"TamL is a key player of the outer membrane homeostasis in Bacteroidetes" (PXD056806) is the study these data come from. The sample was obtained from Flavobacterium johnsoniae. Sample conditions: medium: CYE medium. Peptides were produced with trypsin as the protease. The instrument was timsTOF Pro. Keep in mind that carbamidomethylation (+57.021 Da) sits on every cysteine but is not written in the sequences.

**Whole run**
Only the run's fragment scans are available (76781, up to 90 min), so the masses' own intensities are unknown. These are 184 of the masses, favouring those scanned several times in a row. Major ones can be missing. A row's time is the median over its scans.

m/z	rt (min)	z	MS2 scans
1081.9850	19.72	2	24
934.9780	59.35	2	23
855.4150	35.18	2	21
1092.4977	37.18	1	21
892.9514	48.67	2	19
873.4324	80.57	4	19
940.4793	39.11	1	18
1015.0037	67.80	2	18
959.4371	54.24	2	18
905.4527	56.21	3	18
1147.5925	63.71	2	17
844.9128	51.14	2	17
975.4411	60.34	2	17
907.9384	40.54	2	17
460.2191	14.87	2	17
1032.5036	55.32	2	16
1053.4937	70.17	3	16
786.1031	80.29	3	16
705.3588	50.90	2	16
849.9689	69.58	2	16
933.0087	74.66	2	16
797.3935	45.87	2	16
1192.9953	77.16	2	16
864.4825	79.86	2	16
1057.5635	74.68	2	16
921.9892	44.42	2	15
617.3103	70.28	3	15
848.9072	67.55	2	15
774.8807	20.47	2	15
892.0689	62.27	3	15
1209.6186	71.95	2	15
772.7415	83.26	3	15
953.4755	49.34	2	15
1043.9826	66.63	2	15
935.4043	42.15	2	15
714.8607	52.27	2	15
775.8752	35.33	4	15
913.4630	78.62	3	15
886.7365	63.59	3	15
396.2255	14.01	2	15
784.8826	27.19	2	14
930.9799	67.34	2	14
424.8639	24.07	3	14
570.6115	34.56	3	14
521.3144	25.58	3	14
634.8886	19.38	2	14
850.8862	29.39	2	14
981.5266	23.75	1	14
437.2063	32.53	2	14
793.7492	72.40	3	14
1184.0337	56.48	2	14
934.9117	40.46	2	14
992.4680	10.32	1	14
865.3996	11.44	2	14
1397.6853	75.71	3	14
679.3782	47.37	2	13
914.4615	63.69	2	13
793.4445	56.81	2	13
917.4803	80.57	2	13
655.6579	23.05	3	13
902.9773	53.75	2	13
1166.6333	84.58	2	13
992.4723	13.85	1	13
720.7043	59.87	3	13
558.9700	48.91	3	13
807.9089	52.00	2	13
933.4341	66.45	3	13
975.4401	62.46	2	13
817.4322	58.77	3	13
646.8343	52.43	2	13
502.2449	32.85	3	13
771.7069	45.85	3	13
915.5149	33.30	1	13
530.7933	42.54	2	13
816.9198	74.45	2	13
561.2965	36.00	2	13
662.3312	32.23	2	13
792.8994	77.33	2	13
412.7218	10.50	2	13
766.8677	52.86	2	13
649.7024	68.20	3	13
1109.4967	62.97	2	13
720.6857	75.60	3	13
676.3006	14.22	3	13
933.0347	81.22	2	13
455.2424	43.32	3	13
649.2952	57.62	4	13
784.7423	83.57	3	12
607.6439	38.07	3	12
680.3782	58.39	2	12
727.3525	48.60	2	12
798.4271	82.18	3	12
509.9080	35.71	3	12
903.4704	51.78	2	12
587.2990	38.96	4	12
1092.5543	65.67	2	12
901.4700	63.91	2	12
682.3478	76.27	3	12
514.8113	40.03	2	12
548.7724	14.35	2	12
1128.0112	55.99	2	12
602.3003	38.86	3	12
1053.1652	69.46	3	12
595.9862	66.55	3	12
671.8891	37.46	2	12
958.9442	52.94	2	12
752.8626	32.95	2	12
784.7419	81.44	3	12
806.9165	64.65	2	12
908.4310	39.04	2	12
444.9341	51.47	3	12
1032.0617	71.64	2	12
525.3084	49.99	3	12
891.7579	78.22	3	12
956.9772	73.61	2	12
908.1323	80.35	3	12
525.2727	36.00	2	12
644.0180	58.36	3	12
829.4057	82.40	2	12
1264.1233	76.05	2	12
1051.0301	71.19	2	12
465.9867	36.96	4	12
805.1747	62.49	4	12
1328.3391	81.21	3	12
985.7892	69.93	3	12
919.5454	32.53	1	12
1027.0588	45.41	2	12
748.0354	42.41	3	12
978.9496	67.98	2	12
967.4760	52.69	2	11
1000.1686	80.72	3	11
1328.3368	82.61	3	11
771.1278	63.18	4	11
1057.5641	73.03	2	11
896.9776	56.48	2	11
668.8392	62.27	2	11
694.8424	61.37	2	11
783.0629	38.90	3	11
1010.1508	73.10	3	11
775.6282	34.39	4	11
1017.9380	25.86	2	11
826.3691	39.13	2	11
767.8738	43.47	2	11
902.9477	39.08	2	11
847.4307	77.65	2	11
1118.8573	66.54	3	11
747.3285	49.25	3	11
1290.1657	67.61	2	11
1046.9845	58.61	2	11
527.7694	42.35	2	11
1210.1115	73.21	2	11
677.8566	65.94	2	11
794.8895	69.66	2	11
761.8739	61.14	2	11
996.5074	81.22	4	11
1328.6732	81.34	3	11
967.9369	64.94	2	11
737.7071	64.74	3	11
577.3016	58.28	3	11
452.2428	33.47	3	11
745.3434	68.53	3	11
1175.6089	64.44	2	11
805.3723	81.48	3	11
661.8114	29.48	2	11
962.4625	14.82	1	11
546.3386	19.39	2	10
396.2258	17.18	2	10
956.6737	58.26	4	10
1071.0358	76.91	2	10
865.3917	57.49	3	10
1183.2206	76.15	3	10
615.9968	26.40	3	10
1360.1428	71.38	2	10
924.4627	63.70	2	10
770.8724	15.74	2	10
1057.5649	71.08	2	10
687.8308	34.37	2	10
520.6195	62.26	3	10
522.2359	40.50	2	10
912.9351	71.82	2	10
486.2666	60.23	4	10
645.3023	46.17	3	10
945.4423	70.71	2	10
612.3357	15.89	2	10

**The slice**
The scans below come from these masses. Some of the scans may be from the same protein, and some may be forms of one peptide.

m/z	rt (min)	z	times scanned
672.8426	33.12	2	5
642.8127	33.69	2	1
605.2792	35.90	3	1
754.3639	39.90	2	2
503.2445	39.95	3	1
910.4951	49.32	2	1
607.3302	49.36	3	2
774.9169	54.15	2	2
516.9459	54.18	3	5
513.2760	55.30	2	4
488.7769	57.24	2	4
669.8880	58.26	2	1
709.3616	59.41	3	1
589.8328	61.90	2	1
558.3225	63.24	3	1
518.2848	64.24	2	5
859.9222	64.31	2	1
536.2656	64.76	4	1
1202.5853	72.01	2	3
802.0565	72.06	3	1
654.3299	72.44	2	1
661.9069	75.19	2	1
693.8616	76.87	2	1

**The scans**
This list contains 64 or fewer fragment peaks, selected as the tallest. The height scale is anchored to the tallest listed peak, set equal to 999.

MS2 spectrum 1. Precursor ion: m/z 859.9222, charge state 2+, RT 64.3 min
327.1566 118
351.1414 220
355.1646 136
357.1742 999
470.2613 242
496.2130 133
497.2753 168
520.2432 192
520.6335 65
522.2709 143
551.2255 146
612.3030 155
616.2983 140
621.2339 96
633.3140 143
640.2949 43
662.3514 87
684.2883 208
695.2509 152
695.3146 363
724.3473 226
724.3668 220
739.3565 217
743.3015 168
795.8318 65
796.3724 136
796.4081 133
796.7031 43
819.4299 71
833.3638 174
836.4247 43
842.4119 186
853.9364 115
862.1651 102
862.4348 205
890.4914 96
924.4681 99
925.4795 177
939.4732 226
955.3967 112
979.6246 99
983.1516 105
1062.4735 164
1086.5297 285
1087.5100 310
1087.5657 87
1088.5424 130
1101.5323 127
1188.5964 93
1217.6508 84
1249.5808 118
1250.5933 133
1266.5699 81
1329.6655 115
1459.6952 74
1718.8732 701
Interpreted peaks:
- y4, 522.27
- y7, 836.42
- y9, 1086.53
- y10, 1249.58
- b3, 357.17
- b4, 470.26
- b5, 633.31
- b6, 796.37
- y12-NH3, 1459.70
- b5-NH3, 616.30
- y10 isotope, 1250.59
Proposed peptide: IENIYYSLNSNNFK (very likely, 90%)
From: L,D-transpeptidase catalytic domain (SAMN05444388_101139, A0A1M5FWC6)

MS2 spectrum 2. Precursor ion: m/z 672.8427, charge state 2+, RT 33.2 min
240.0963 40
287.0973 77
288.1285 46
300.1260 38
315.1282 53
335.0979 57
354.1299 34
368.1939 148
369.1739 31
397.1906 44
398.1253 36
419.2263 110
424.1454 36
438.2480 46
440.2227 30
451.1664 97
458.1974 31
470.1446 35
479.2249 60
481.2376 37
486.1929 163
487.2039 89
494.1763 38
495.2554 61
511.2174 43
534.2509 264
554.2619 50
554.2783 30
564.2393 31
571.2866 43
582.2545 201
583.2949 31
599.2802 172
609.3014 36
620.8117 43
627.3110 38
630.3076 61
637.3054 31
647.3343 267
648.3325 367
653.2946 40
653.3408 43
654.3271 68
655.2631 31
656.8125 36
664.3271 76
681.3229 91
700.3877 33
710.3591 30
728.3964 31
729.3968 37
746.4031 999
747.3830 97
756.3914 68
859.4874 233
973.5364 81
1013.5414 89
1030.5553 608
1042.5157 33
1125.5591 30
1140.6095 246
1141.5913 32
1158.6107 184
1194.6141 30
Interpreted peaks:
- y4, 419.23
- y5, 534.25
- y6, 647.33
- y7, 746.40
- y8, 859.49
- y9, 973.54
- y10, 1030.56
- y11, 1158.61
- b3, 315.13
- b5, 486.19
- b6, 599.28
- y6-NH3, 630.31
- y7-H2O, 728.40
- y11-H2O, 1140.61
- y11-NH3, 1141.59
- b6-NH3, 582.25
- b7-NH3, 681.32
- a5, 458.20
- a6, 571.29
- prec-NH3++, 664.33
Proposed peptide: DAQGNIVLDTNGK (near certain, 99%)
From: TonB-linked outer membrane protein, SusC/RagA family (SAMN05444388_12128, A0A1M5VZ16)

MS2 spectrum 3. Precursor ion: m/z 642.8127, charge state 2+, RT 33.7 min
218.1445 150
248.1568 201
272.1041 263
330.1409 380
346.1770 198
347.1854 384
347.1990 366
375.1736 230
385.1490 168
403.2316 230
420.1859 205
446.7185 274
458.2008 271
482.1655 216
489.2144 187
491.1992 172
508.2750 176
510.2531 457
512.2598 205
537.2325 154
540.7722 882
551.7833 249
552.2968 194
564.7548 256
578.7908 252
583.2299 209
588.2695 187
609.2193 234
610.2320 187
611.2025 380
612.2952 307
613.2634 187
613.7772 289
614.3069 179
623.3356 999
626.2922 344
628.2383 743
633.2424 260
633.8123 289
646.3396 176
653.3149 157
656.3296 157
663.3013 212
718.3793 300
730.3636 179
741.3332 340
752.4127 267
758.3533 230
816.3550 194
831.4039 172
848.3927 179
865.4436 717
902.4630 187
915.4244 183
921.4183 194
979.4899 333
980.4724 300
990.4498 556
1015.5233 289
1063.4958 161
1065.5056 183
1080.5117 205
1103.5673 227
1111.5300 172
Interpreted peaks:
- y3, 347.20
- y4, 510.25
- y5, 623.34
- y7, 865.44
- y8, 979.49
- y9, 1080.51
- y9++, 540.77
- y10++, 614.31
- b4, 420.19
- y9-NH3, 1063.50
- b7-NH3, 758.35
- b8-NH3, 921.42
- prec-H2O++, 633.81
- int. TNN, 330.14
- int. TNNQ, 458.20
Proposed peptide: GFTNNQLYEAK (near certain, 99%)
From: Outer membrane protein beta-barrel domain-containing protein (Fjoh_0241, A5FNE1)

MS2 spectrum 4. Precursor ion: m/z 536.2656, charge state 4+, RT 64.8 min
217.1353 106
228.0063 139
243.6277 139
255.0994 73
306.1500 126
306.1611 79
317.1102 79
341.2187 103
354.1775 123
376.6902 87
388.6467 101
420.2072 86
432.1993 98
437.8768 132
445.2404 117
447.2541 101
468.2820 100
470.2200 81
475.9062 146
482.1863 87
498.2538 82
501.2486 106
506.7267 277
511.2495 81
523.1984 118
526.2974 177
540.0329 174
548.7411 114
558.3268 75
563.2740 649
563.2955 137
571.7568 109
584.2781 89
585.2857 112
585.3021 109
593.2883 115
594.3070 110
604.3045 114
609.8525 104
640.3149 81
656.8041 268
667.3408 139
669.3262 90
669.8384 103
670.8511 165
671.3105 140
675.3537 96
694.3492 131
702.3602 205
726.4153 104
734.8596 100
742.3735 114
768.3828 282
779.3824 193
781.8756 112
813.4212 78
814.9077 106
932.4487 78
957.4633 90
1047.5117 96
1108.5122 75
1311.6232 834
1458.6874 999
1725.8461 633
Interpreted peaks:
- y6, 768.38
- y8++, 506.73
- y9++, 563.27
- y10, 1311.62
- y10+++, 437.88
- y11, 1458.69
- y12++, 779.38
- y13++, 814.91
- y14, 1725.85
- b6, 585.29
- y9-NH3, 1108.51
- b8-H2O, 813.42
Proposed peptide: LSDTPAVFWLDENRAHDR (very likely, 90%)
From: Isocitrate dehydrogenase [NADP] (Fjoh_2181, A5FHV4)

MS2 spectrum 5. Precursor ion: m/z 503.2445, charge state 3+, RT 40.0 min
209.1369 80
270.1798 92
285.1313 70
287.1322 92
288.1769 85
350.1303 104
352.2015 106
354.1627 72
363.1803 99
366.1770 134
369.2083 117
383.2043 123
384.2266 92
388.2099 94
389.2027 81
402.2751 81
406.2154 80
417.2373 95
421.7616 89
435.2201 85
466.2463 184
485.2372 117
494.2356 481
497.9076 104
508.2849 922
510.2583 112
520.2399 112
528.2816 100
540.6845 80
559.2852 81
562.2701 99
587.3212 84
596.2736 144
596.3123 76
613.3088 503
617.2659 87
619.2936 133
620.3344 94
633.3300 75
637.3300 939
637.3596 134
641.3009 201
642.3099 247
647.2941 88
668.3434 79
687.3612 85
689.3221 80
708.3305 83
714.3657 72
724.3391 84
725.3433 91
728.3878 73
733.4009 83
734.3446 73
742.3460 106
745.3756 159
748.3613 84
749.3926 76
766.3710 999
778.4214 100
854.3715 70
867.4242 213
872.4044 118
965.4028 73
Interpreted peaks:
- y4, 508.28
- y5, 637.33
- y6, 766.37
- y7, 867.42
- b3, 366.18
- b4, 494.24
- b5, 641.30
- b6, 742.35
- y6-H2O, 748.36
- b6-H2O, 724.34
- b7-NH3, 854.37
- a2, 209.14
- a5, 613.31
Proposed peptide: HVEQFTEEGYLR (near certain, 99%)
From: Isocitrate dehydrogenase [NADP] (Fjoh_2181, A5FHV4)

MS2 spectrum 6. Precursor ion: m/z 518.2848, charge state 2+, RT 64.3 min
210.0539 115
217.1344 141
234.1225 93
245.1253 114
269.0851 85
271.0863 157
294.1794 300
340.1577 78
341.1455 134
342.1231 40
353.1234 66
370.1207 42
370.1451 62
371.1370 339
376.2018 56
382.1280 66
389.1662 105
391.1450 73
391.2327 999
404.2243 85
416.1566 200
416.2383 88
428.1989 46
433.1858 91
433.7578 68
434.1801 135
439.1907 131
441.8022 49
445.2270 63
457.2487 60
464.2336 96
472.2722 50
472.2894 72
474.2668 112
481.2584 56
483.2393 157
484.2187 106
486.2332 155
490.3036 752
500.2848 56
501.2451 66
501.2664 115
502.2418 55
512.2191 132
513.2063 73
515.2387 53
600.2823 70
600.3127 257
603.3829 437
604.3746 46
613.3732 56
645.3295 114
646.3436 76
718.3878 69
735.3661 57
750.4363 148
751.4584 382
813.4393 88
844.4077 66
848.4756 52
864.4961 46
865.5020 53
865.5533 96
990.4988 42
Interpreted peaks:
- y2, 294.18
- y3, 391.23
- y4, 490.30
- y5, 603.38
- y7, 864.50
- b4, 433.19
- b6, 645.33
- y4-H2O, 472.29
- y8-NH3++, 481.26
- b3-NH3, 269.09
- b4-NH3, 416.16
- int. NFIV, 474.27
Proposed peptide: GNNFIVPFK (near certain, 99%)
From: TonB-linked outer membrane protein, SusC/RagA family (SAMN05444388_12128, A0A1M5VZ16)

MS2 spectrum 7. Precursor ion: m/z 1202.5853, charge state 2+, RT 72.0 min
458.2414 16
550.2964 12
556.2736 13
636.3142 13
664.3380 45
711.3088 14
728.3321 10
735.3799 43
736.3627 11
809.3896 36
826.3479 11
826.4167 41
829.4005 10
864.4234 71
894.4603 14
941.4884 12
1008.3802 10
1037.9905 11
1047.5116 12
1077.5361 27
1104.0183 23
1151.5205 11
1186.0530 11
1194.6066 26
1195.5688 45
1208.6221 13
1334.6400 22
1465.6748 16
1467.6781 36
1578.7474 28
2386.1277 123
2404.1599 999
Interpreted peaks:
- y4, 550.30
- y5, 664.34
- y6, 735.38
- y7, 864.42
- y9, 1077.54
- y11, 1334.64
- y12, 1465.67
- y13, 1578.75
- b5, 556.27
- b8, 826.42
- b8-NH3, 809.39
- prec, 2404.16
Proposed peptide: VVDQNGNVLMEQNVEANDIFR (very likely, 90%)
From: Isocitrate dehydrogenase [NADP] (Fjoh_2181, A5FHV4)

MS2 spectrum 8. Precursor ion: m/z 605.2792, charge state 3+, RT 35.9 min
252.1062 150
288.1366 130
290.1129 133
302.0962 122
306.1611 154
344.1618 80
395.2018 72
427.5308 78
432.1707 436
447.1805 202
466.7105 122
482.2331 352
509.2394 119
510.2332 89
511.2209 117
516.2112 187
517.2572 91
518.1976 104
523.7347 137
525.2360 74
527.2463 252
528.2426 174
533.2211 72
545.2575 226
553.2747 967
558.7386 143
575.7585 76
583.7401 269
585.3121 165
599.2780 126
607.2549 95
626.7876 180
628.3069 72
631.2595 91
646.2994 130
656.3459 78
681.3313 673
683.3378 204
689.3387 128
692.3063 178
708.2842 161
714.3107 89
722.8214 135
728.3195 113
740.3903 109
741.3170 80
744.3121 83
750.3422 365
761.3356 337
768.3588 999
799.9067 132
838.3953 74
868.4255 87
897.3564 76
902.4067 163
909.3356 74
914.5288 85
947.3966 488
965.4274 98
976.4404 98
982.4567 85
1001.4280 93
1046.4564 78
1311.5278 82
Interpreted peaks:
- y3, 395.20
- y4, 482.23
- y5, 553.27
- y6, 681.33
- y7, 768.36
- y9, 982.46
- y10++, 527.25
- b4, 432.17
- b5, 545.26
- b6, 646.30
- b7, 761.34
- b9, 947.40
- b10, 1046.46
- y7-H2O, 750.34
- y9-NH3, 965.43
- y11-H2O++, 575.76
- b7-NH3, 744.31
- a5, 517.26
- prec-H2O+++, 599.28
- int. DAD, 302.10
Proposed peptide: TTNDITDADVSQASGYR (near certain, 99%)
From: TonB-linked outer membrane protein, SusC/RagA family (SAMN05444388_12128, A0A1M5VZ16)

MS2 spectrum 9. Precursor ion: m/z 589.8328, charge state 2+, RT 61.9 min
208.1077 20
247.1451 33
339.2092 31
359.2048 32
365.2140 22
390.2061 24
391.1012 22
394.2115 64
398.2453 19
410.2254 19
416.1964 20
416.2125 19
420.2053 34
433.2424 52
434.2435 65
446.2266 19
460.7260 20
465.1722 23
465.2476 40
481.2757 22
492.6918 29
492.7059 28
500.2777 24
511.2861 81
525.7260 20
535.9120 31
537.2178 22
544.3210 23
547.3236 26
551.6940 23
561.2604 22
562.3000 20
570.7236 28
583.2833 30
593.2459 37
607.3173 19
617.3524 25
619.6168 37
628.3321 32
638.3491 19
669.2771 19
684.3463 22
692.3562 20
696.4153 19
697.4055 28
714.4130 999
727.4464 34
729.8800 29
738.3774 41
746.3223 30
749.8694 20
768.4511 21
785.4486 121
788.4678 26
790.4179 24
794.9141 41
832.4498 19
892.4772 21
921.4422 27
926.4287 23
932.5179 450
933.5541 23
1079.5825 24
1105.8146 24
Interpreted peaks:
- y4, 433.24
- y7, 714.41
- y8, 785.45
- y9, 932.52
- y10, 1079.58
- b2, 247.15
- b3, 394.21
- b4, 465.25
- b5, 562.30
- y4-NH3, 416.21
- int. PAIQT, 511.29
Proposed peptide: VFFAPAIQTGK (near certain, 99%)
From: Outer membrane protein beta-barrel domain-containing protein (Fjoh_0241, A5FNE1)

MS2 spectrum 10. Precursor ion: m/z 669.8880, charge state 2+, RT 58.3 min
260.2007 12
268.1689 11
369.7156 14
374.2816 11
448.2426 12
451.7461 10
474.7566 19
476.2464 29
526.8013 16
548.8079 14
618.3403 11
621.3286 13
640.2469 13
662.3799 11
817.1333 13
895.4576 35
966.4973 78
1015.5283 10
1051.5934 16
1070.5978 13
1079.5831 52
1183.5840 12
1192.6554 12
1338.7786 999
Interpreted peaks:
- y2, 260.20
- b8, 895.46
- b8++, 448.24
- b9, 966.50
- b10, 1079.58
- b11, 1192.66
- y10-H2O, 1051.59
- b9-H2O++, 474.76
- prec, 1338.78
Proposed peptide: LRPDANVEALLK (very likely, 90%)
From: Outer membrane protein beta-barrel domain-containing protein (Fjoh_0241, A5FNE1)

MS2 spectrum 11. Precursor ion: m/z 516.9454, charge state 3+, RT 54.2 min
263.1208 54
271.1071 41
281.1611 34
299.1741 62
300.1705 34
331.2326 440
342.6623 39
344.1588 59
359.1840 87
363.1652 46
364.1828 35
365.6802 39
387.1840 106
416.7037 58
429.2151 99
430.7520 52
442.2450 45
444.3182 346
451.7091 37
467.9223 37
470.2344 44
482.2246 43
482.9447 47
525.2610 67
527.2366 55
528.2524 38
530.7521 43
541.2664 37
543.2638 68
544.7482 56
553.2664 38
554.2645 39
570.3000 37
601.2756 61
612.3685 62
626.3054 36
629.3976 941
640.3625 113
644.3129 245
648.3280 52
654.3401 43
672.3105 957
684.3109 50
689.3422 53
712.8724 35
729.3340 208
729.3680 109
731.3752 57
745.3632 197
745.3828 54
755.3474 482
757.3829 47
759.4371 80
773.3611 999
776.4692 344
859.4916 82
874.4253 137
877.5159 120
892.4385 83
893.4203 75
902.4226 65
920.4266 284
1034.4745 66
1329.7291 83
Interpreted peaks:
- y3, 331.23
- y4, 444.32
- y6, 629.40
- y7, 776.47
- y8, 877.52
- b3, 359.18
- b5, 543.26
- b6, 672.31
- b7, 773.36
- b7++, 387.18
- b8, 920.43
- b9, 1034.47
- b10++, 553.27
- y6-NH3, 612.37
- y7-NH3, 759.44
- y8-H2O, 859.49
- y8-NH3++, 430.75
- y12-NH3, 1329.73
- b5-H2O, 525.26
- b7-H2O, 755.35
- b8-H2O, 902.42
- b8-H2O++, 451.71
- b10-NH3++, 544.75
- b11-NH3++, 601.28
- a7, 745.36
- a8, 892.44
- int. TFN, 363.17
- int. RPSE, 470.23
Proposed peptide: AMRPSETFNAIIAK (near certain, 99%)
From: Isocitrate dehydrogenase [NADP] (Fjoh_2181, A5FHV4)

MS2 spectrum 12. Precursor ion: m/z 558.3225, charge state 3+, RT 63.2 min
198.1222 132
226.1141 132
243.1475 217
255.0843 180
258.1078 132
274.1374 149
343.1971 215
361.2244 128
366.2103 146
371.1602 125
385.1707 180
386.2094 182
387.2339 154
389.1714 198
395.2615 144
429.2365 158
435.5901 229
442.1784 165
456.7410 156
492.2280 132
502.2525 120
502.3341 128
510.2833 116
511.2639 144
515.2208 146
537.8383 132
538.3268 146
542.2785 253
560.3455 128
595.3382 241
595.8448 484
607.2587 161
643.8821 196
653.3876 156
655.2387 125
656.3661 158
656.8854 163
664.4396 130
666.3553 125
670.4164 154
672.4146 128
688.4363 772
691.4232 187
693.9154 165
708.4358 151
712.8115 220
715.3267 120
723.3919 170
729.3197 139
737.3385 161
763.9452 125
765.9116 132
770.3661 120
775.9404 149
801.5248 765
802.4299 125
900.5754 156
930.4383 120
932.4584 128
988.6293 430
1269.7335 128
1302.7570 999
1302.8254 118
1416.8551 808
Interpreted peaks:
- y4, 502.33
- y6, 688.44
- y7, 801.52
- y8, 900.58
- y10++, 537.84
- y11++, 595.34
- y12, 1302.76
- y13++, 708.44
- b3, 258.11
- y6-H2O, 670.42
- y14-H2O++, 763.95
- int. SSV, 274.14
- int. IIDS, 429.24
Proposed peptide: AGEIIDSSVLSVNKLK (near certain, 99%)
From: Isocitrate dehydrogenase [NADP] (Fjoh_2181, A5FHV4)

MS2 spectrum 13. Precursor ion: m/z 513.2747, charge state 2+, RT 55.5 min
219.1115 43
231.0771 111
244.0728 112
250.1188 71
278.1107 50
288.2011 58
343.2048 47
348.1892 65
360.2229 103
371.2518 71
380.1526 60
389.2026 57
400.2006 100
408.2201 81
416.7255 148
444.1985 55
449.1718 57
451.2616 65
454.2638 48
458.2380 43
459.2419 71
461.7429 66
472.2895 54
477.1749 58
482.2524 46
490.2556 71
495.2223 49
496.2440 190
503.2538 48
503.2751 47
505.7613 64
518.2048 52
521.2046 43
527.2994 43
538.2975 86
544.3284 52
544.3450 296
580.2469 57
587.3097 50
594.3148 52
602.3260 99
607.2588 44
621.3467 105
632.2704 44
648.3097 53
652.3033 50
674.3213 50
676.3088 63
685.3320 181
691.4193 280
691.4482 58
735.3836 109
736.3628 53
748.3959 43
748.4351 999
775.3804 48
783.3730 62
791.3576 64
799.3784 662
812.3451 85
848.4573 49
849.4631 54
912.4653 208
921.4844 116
Interpreted peaks:
- y3, 360.22
- y5, 544.35
- y6, 691.42
- y7, 748.44
- b2, 278.11
- b6-H2O, 648.31
- a2, 250.12
Proposed peptide: NYGFALNVK (near certain, 98%)
From: TonB-linked outer membrane protein, SusC/RagA family (SAMN05444388_12128, A0A1M5VZ16)

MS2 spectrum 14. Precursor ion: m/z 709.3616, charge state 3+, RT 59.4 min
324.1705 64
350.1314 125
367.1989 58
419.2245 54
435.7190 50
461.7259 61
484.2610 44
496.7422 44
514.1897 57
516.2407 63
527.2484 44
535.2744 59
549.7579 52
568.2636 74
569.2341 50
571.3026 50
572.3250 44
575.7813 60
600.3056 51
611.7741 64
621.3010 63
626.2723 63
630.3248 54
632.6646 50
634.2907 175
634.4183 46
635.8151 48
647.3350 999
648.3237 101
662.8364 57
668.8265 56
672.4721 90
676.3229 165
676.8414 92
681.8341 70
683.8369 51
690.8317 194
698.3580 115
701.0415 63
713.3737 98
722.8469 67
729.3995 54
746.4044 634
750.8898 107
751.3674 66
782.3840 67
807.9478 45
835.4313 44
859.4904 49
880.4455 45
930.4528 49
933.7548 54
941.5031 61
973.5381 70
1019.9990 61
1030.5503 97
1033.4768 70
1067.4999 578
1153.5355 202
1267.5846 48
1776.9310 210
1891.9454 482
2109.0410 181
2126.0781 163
Compared with scan 2, the neutral mass is about 781.39 Da heavier. Shared peaks include that scan's y4, y6, y7, y8, y9 and y10. Shifted by that mass: scan 2's b5 to 1267.58 (b11 here).
Interpreted peaks:
- y4, 419.22
- y6, 647.34
- y6++, 324.17
- y7, 746.40
- y8, 859.49
- y9, 973.54
- y10, 1030.55
- y14++, 750.89
- y16, 1776.93
- y17, 1891.95
- b3, 350.13
- b5, 626.27
- b6, 782.38
- b10, 1153.54
- b11, 1267.58
- b11++, 634.29
- b12++, 690.83
- y5-H2O, 516.24
- y11-NH3++, 571.30
- y16-NH3++, 880.45
- b10-H2O++, 568.26
- b12-H2O++, 681.83
Proposed peptide: AYDYLRDAQGNIVLDTNGK (very likely, 90%)
From: TonB-linked outer membrane protein, SusC/RagA family (SAMN05444388_12128, A0A1M5VZ16)

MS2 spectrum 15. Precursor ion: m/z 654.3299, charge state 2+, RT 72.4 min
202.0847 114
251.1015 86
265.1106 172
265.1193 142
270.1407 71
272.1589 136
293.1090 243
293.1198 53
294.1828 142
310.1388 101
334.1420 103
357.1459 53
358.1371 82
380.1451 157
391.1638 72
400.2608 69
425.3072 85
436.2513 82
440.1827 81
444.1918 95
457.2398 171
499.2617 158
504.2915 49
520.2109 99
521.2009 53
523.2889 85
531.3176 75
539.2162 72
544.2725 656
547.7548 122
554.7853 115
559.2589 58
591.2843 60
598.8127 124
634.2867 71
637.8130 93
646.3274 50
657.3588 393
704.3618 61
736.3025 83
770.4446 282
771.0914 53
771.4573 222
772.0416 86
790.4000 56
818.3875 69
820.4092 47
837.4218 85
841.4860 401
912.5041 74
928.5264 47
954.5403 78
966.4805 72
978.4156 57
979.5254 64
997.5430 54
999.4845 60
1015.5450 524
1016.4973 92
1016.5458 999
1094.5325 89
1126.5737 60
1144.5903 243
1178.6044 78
Interpreted peaks:
- y2, 294.18
- y3, 457.24
- y4, 544.27
- y5, 657.36
- y6, 770.44
- y7, 841.49
- y8, 928.53
- y9, 1015.55
- y10, 1144.59
- b2, 293.11
- b3, 380.15
- y9-H2O, 997.54
- y9-H2O++, 499.26
- y10-H2O, 1126.57
- b5-H2O, 520.21
- a2, 265.12
- int. SY, 251.10
- int. SAL, 272.16
Proposed peptide: YESSALLSYFK (near certain, 99%)
From: Outer membrane protein beta-barrel domain-containing protein (Fjoh_0241, A5FNE1)

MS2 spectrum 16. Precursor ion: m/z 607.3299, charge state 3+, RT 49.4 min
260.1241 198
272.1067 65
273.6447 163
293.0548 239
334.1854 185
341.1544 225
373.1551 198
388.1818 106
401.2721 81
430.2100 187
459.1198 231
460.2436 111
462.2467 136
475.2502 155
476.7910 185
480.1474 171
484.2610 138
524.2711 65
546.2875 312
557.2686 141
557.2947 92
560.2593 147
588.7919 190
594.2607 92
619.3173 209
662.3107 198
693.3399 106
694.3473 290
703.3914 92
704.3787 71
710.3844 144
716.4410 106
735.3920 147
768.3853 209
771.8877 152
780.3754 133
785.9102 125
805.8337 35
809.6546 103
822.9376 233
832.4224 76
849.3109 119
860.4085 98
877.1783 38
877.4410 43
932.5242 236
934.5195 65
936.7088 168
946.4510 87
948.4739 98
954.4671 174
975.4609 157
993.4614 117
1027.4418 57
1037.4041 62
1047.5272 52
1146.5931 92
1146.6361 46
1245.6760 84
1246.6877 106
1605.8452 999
Interpreted peaks:
- y6, 716.44
- y8, 932.52
- y9, 1047.53
- y9++, 524.27
- y10, 1146.59
- y11, 1245.68
- y15, 1605.85
- b6-H2O, 557.29
- y11 isotope, 1246.69
Proposed peptide: TITSTAVVDSESNVLKR (very likely, 90%)
From: Outer membrane protein beta-barrel domain-containing protein (Fjoh_0241, A5FNE1)

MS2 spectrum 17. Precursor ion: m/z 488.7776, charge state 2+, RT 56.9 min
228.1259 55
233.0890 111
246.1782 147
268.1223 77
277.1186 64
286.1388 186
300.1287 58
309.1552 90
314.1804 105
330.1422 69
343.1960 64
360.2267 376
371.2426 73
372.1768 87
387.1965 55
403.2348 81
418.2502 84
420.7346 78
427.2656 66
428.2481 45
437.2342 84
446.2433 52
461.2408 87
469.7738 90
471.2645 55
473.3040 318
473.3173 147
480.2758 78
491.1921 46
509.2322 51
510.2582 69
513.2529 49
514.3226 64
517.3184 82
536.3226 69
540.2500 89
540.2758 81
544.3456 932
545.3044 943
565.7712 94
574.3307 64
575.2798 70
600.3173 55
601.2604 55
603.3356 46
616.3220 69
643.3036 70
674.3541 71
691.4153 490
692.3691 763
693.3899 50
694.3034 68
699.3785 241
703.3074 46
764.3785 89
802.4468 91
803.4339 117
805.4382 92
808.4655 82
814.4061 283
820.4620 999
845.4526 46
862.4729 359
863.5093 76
Interpreted peaks:
- y2, 246.18
- y3, 360.23
- y4, 473.30
- y5, 544.35
- y6, 691.42
- y7, 820.46
- b3, 286.14
- y3-NH3, 343.20
- y7-H2O, 802.45
- y7-NH3, 803.43
- int. FAIN, 446.24
- int. EFAI, 461.24
Proposed peptide: GVEFAINVK (near certain, 99%)
From: TonB-linked outer membrane protein, SusC/RagA family (SAMN05444388_12128, A0A1M5VZ16)

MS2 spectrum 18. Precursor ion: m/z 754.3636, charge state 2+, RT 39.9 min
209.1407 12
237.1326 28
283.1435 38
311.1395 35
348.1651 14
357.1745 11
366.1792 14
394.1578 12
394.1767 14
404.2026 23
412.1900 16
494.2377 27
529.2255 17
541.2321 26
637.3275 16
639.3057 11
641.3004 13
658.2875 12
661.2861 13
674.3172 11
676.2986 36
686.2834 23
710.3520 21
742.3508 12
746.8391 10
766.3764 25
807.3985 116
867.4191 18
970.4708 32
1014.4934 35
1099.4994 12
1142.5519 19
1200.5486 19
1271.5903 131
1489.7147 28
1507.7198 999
The same neutral mass as scan 5, at another charge and at about the same time. The peaks in common include scan 5's b3, b4, b5, b6, y5, y6 and y7.
Interpreted peaks:
- y5, 637.33
- y6, 766.38
- y7, 867.42
- y8, 1014.49
- y9, 1142.55
- y10, 1271.59
- b2, 237.13
- b3, 366.18
- b4, 494.24
- b5, 641.30
- b6, 742.35
- b9++, 529.23
- b3-H2O, 348.17
- a2, 209.14
- prec, 1507.72
- int. VEQ, 357.17
Proposed peptide: HVEQFTEEGYLR (near certain, 99%)
From: Isocitrate dehydrogenase [NADP] (Fjoh_2181, A5FHV4)

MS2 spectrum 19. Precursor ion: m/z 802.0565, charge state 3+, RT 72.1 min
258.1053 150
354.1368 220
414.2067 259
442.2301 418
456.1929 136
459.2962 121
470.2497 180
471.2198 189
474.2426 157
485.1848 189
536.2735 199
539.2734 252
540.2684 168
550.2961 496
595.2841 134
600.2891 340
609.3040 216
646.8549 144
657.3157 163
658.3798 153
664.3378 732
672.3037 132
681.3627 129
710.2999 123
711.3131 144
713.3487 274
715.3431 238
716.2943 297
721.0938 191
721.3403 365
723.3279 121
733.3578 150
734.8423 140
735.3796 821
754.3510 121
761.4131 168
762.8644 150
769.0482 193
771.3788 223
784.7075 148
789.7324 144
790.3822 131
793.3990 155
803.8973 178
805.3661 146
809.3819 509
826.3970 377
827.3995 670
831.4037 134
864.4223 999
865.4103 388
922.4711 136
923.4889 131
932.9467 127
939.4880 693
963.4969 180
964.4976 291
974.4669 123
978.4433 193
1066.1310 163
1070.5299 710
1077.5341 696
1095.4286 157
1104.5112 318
Same neutral mass as scan 7, in a different charge state and at about the same time. Shared peaks include scan 7's y4, y5, y6, y7 and y9.
Interpreted peaks:
- y4, 550.30
- y5, 664.34
- y6, 735.38
- y7, 864.42
- y8, 963.50
- y9, 1077.53
- y9++, 539.27
- b4, 442.23
- b8, 826.40
- b9, 939.49
- b10, 1070.53
- b6-H2O, 595.28
- b7-NH3, 710.30
- b8-NH3, 809.38
- b9-NH3, 922.47
- int. EQNV, 471.22
Proposed peptide: VVDQNGNVLMEQNVEANDIFR (near certain, 99%)
From: Isocitrate dehydrogenase [NADP] (Fjoh_2181, A5FHV4)

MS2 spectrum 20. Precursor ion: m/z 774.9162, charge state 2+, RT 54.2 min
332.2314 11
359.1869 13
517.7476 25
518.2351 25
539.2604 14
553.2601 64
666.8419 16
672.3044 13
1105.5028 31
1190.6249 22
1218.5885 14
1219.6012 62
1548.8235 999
The same neutral mass as scan 11, at another charge and at about the same time. Shared peaks include scan 11's b3, b6 and b10++.
Interpreted peaks:
- y11, 1190.62
- b3, 359.19
- b6, 672.30
- b9++, 517.75
- b10, 1105.50
- b10++, 553.26
- b11, 1218.59
- prec, 1548.82
Proposed peptide: AMRPSETFNAIIAK (very likely, 90%)
From: Isocitrate dehydrogenase [NADP] (Fjoh_2181, A5FHV4)

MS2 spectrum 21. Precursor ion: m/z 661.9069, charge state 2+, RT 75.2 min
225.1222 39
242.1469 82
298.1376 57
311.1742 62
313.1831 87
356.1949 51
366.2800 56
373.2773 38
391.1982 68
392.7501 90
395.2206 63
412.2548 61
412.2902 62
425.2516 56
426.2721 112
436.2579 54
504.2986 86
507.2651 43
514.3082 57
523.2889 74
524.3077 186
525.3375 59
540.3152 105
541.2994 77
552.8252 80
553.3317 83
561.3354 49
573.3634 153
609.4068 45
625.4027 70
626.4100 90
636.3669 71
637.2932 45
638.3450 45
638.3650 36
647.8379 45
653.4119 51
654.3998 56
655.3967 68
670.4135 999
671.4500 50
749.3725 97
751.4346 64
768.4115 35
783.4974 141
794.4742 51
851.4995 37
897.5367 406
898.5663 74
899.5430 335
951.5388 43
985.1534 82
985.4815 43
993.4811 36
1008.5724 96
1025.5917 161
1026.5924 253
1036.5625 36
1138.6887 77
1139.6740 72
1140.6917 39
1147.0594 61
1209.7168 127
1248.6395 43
Interpreted peaks:
- y3, 373.28
- y5, 573.36
- y6, 670.41
- y7, 783.50
- y8, 897.54
- y9, 1025.59
- y10, 1138.69
- y11, 1209.72
- b4, 426.27
- b5, 540.32
- y9-NH3, 1008.57
- y9-H2O++, 504.30
- y10-NH3++, 561.34
- b5-NH3, 523.29
- b6-NH3, 636.37
- int. PAE, 298.14
- int. LQN, 356.19
- int. PAELI, 524.31
Proposed peptide: IALQNLPAELIK (near certain, 99%)
From: Outer membrane protein beta-barrel domain-containing protein (Fjoh_0241, A5FNE1)

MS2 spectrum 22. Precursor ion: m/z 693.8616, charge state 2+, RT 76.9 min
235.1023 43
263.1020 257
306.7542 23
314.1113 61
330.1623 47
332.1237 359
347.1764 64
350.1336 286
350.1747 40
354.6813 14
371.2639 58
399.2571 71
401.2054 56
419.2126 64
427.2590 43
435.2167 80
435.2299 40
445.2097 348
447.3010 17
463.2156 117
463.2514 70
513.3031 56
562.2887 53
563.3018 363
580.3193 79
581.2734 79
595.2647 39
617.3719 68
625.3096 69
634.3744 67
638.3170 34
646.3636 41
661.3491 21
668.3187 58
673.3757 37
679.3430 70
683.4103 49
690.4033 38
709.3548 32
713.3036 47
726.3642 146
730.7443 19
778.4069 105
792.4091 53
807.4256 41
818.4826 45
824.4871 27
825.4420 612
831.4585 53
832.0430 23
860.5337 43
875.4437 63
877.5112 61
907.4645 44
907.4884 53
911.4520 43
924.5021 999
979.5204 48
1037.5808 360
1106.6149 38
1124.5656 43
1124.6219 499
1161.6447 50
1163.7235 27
Interpreted peaks:
- y5, 563.30
- y6, 726.36
- y7, 825.44
- y8, 924.50
- y9, 1037.58
- y10, 1124.62
- b2, 263.10
- b3, 350.13
- b4, 463.22
- b5, 562.29
- b6, 661.35
- y6-H2O++, 354.68
- y7-H2O, 807.43
- y8-NH3, 907.49
- y10-H2O, 1106.61
- b3-H2O, 332.12
- b4-H2O, 445.21
- b8-H2O, 907.46
- int. SIVV, 399.26
- int. VVYT, 463.25
Proposed peptide: DFSIVVYTLSDK (near certain, 99%)
From: Outer membrane protein beta-barrel domain-containing protein (Fjoh_0241, A5FNE1)

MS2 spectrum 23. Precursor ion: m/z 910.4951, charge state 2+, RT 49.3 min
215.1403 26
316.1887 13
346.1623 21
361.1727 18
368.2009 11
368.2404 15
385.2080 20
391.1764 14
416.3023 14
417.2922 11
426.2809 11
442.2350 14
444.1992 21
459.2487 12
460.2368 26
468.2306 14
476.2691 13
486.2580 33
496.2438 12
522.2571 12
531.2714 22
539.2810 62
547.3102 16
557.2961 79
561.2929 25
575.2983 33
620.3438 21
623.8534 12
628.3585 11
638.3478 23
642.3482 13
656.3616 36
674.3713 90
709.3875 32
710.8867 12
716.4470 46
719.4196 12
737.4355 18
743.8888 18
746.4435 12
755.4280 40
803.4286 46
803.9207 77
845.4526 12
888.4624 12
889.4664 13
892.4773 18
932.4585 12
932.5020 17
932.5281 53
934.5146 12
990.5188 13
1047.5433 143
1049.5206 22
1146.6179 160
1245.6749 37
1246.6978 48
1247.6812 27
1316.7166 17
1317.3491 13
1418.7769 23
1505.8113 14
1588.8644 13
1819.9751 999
The same neutral mass as scan 16, at another charge and at about the same time. The peaks in common include scan 16's y6, y8, y9, y10 and y11.
Interpreted peaks:
- y3, 416.30
- y6, 716.45
- y8, 932.53
- y9, 1047.54
- y10, 1146.62
- y11, 1245.67
- y12, 1316.72
- y13++, 709.39
- y15++, 803.43
- b2, 215.14
- b3, 316.19
- b6, 575.30
- b7, 674.37
- b9, 888.46
- y14-H2O++, 743.89
- b4-H2O, 385.21
- b5-H2O, 486.26
- b6-H2O, 557.30
- b7-H2O, 656.36
- b8-H2O, 755.43
- a6, 547.31
- prec, 1819.98
- int. TSTA, 361.17
- b9 isotope, 889.47
Proposed peptide: TITSTAVVDSESNVLKR (near certain, 99%)
From: Outer membrane protein beta-barrel domain-containing protein (Fjoh_0241, A5FNE1)

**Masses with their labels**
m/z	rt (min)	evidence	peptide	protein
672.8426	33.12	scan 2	DAQGNIVLDTNGK	TonB-linked outer membrane protein, SusC/RagA family (A0A1M5VZ16)
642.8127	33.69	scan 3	GFTNNQLYEAK	Outer membrane protein beta-barrel domain-containing protein (A5FNE1)
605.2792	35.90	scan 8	TTNDITDADVSQASGYR	TonB-linked outer membrane protein, SusC/RagA family (A0A1M5VZ16)
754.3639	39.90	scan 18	HVEQFTEEGYLR	Isocitrate dehydrogenase [NADP] (A5FHV4)
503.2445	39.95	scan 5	HVEQFTEEGYLR	Isocitrate dehydrogenase [NADP] (A5FHV4)
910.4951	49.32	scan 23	TITSTAVVDSESNVLKR	Outer membrane protein beta-barrel domain-containing protein (A5FNE1)
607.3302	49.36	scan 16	TITSTAVVDSESNVLKR	Outer membrane protein beta-barrel domain-containing protein (A5FNE1)
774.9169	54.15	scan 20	AMRPSETFNAIIAK	Isocitrate dehydrogenase [NADP] (A5FHV4)
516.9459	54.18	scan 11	AMRPSETFNAIIAK	Isocitrate dehydrogenase [NADP] (A5FHV4)
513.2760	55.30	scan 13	NYGFALNVK	TonB-linked outer membrane protein, SusC/RagA family (A0A1M5VZ16)
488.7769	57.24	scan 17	GVEFAINVK	TonB-linked outer membrane protein, SusC/RagA family (A0A1M5VZ16)
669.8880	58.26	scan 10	LRPDANVEALLK	Outer membrane protein beta-barrel domain-containing protein (A5FNE1)
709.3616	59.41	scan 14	AYDYLRDAQGNIVLDTNGK	TonB-linked outer membrane protein, SusC/RagA family (A0A1M5VZ16)
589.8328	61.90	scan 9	VFFAPAIQTGK	Outer membrane protein beta-barrel domain-containing protein (A5FNE1)
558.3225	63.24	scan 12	AGEIIDSSVLSVNKLK	Isocitrate dehydrogenase [NADP] (A5FHV4)
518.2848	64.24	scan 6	GNNFIVPFK	TonB-linked outer membrane protein, SusC/RagA family (A0A1M5VZ16)
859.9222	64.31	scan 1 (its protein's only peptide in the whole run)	IENIYYSLNSNNFK	L,D-transpeptidase catalytic domain (A0A1M5FWC6) (rests on one peptide)
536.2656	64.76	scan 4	LSDTPAVFWLDENRAHDR	Isocitrate dehydrogenase [NADP] (A5FHV4)
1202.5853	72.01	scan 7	VVDQNGNVLMEQNVEANDIFR	Isocitrate dehydrogenase [NADP] (A5FHV4)
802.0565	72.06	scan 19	VVDQNGNVLMEQNVEANDIFR	Isocitrate dehydrogenase [NADP] (A5FHV4)
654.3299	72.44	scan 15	YESSALLSYFK	Outer membrane protein beta-barrel domain-containing protein (A5FNE1)
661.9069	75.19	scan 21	IALQNLPAELIK	Outer membrane protein beta-barrel domain-containing protein (A5FNE1)
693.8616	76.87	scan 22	DFSIVVYTLSDK	Outer membrane protein beta-barrel domain-containing protein (A5FNE1)

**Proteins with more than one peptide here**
- Scans 2, 6, 8, 13, 14 and 17: 6 peptides of TonB-linked outer membrane protein, SusC/RagA family (SAMN05444388_12128, A0A1M5VZ16). These scans cover residues 565-573, 735-751, 764-772, 829-847 and 1021-1029 of its 1030 residues.
- Scans 3, 9, 10, 15, 16, 21, 22 and 23: 7 peptides of Outer membrane protein beta-barrel domain-containing protein (Fjoh_0241, A5FNE1). These scans cover residues 74-85, 164-175, 212-223, 275-285, 410-420, 769-779 and 895-911 of its 929 residues.
- Scans 4, 5, 7, 11, 12, 18, 19 and 20: 5 peptides of Isocitrate dehydrogenase [NADP] (Fjoh_2181, A5FHV4). These scans cover residues 219-234, 436-456, 478-495, 588-599 and 725-738 of its 740 residues.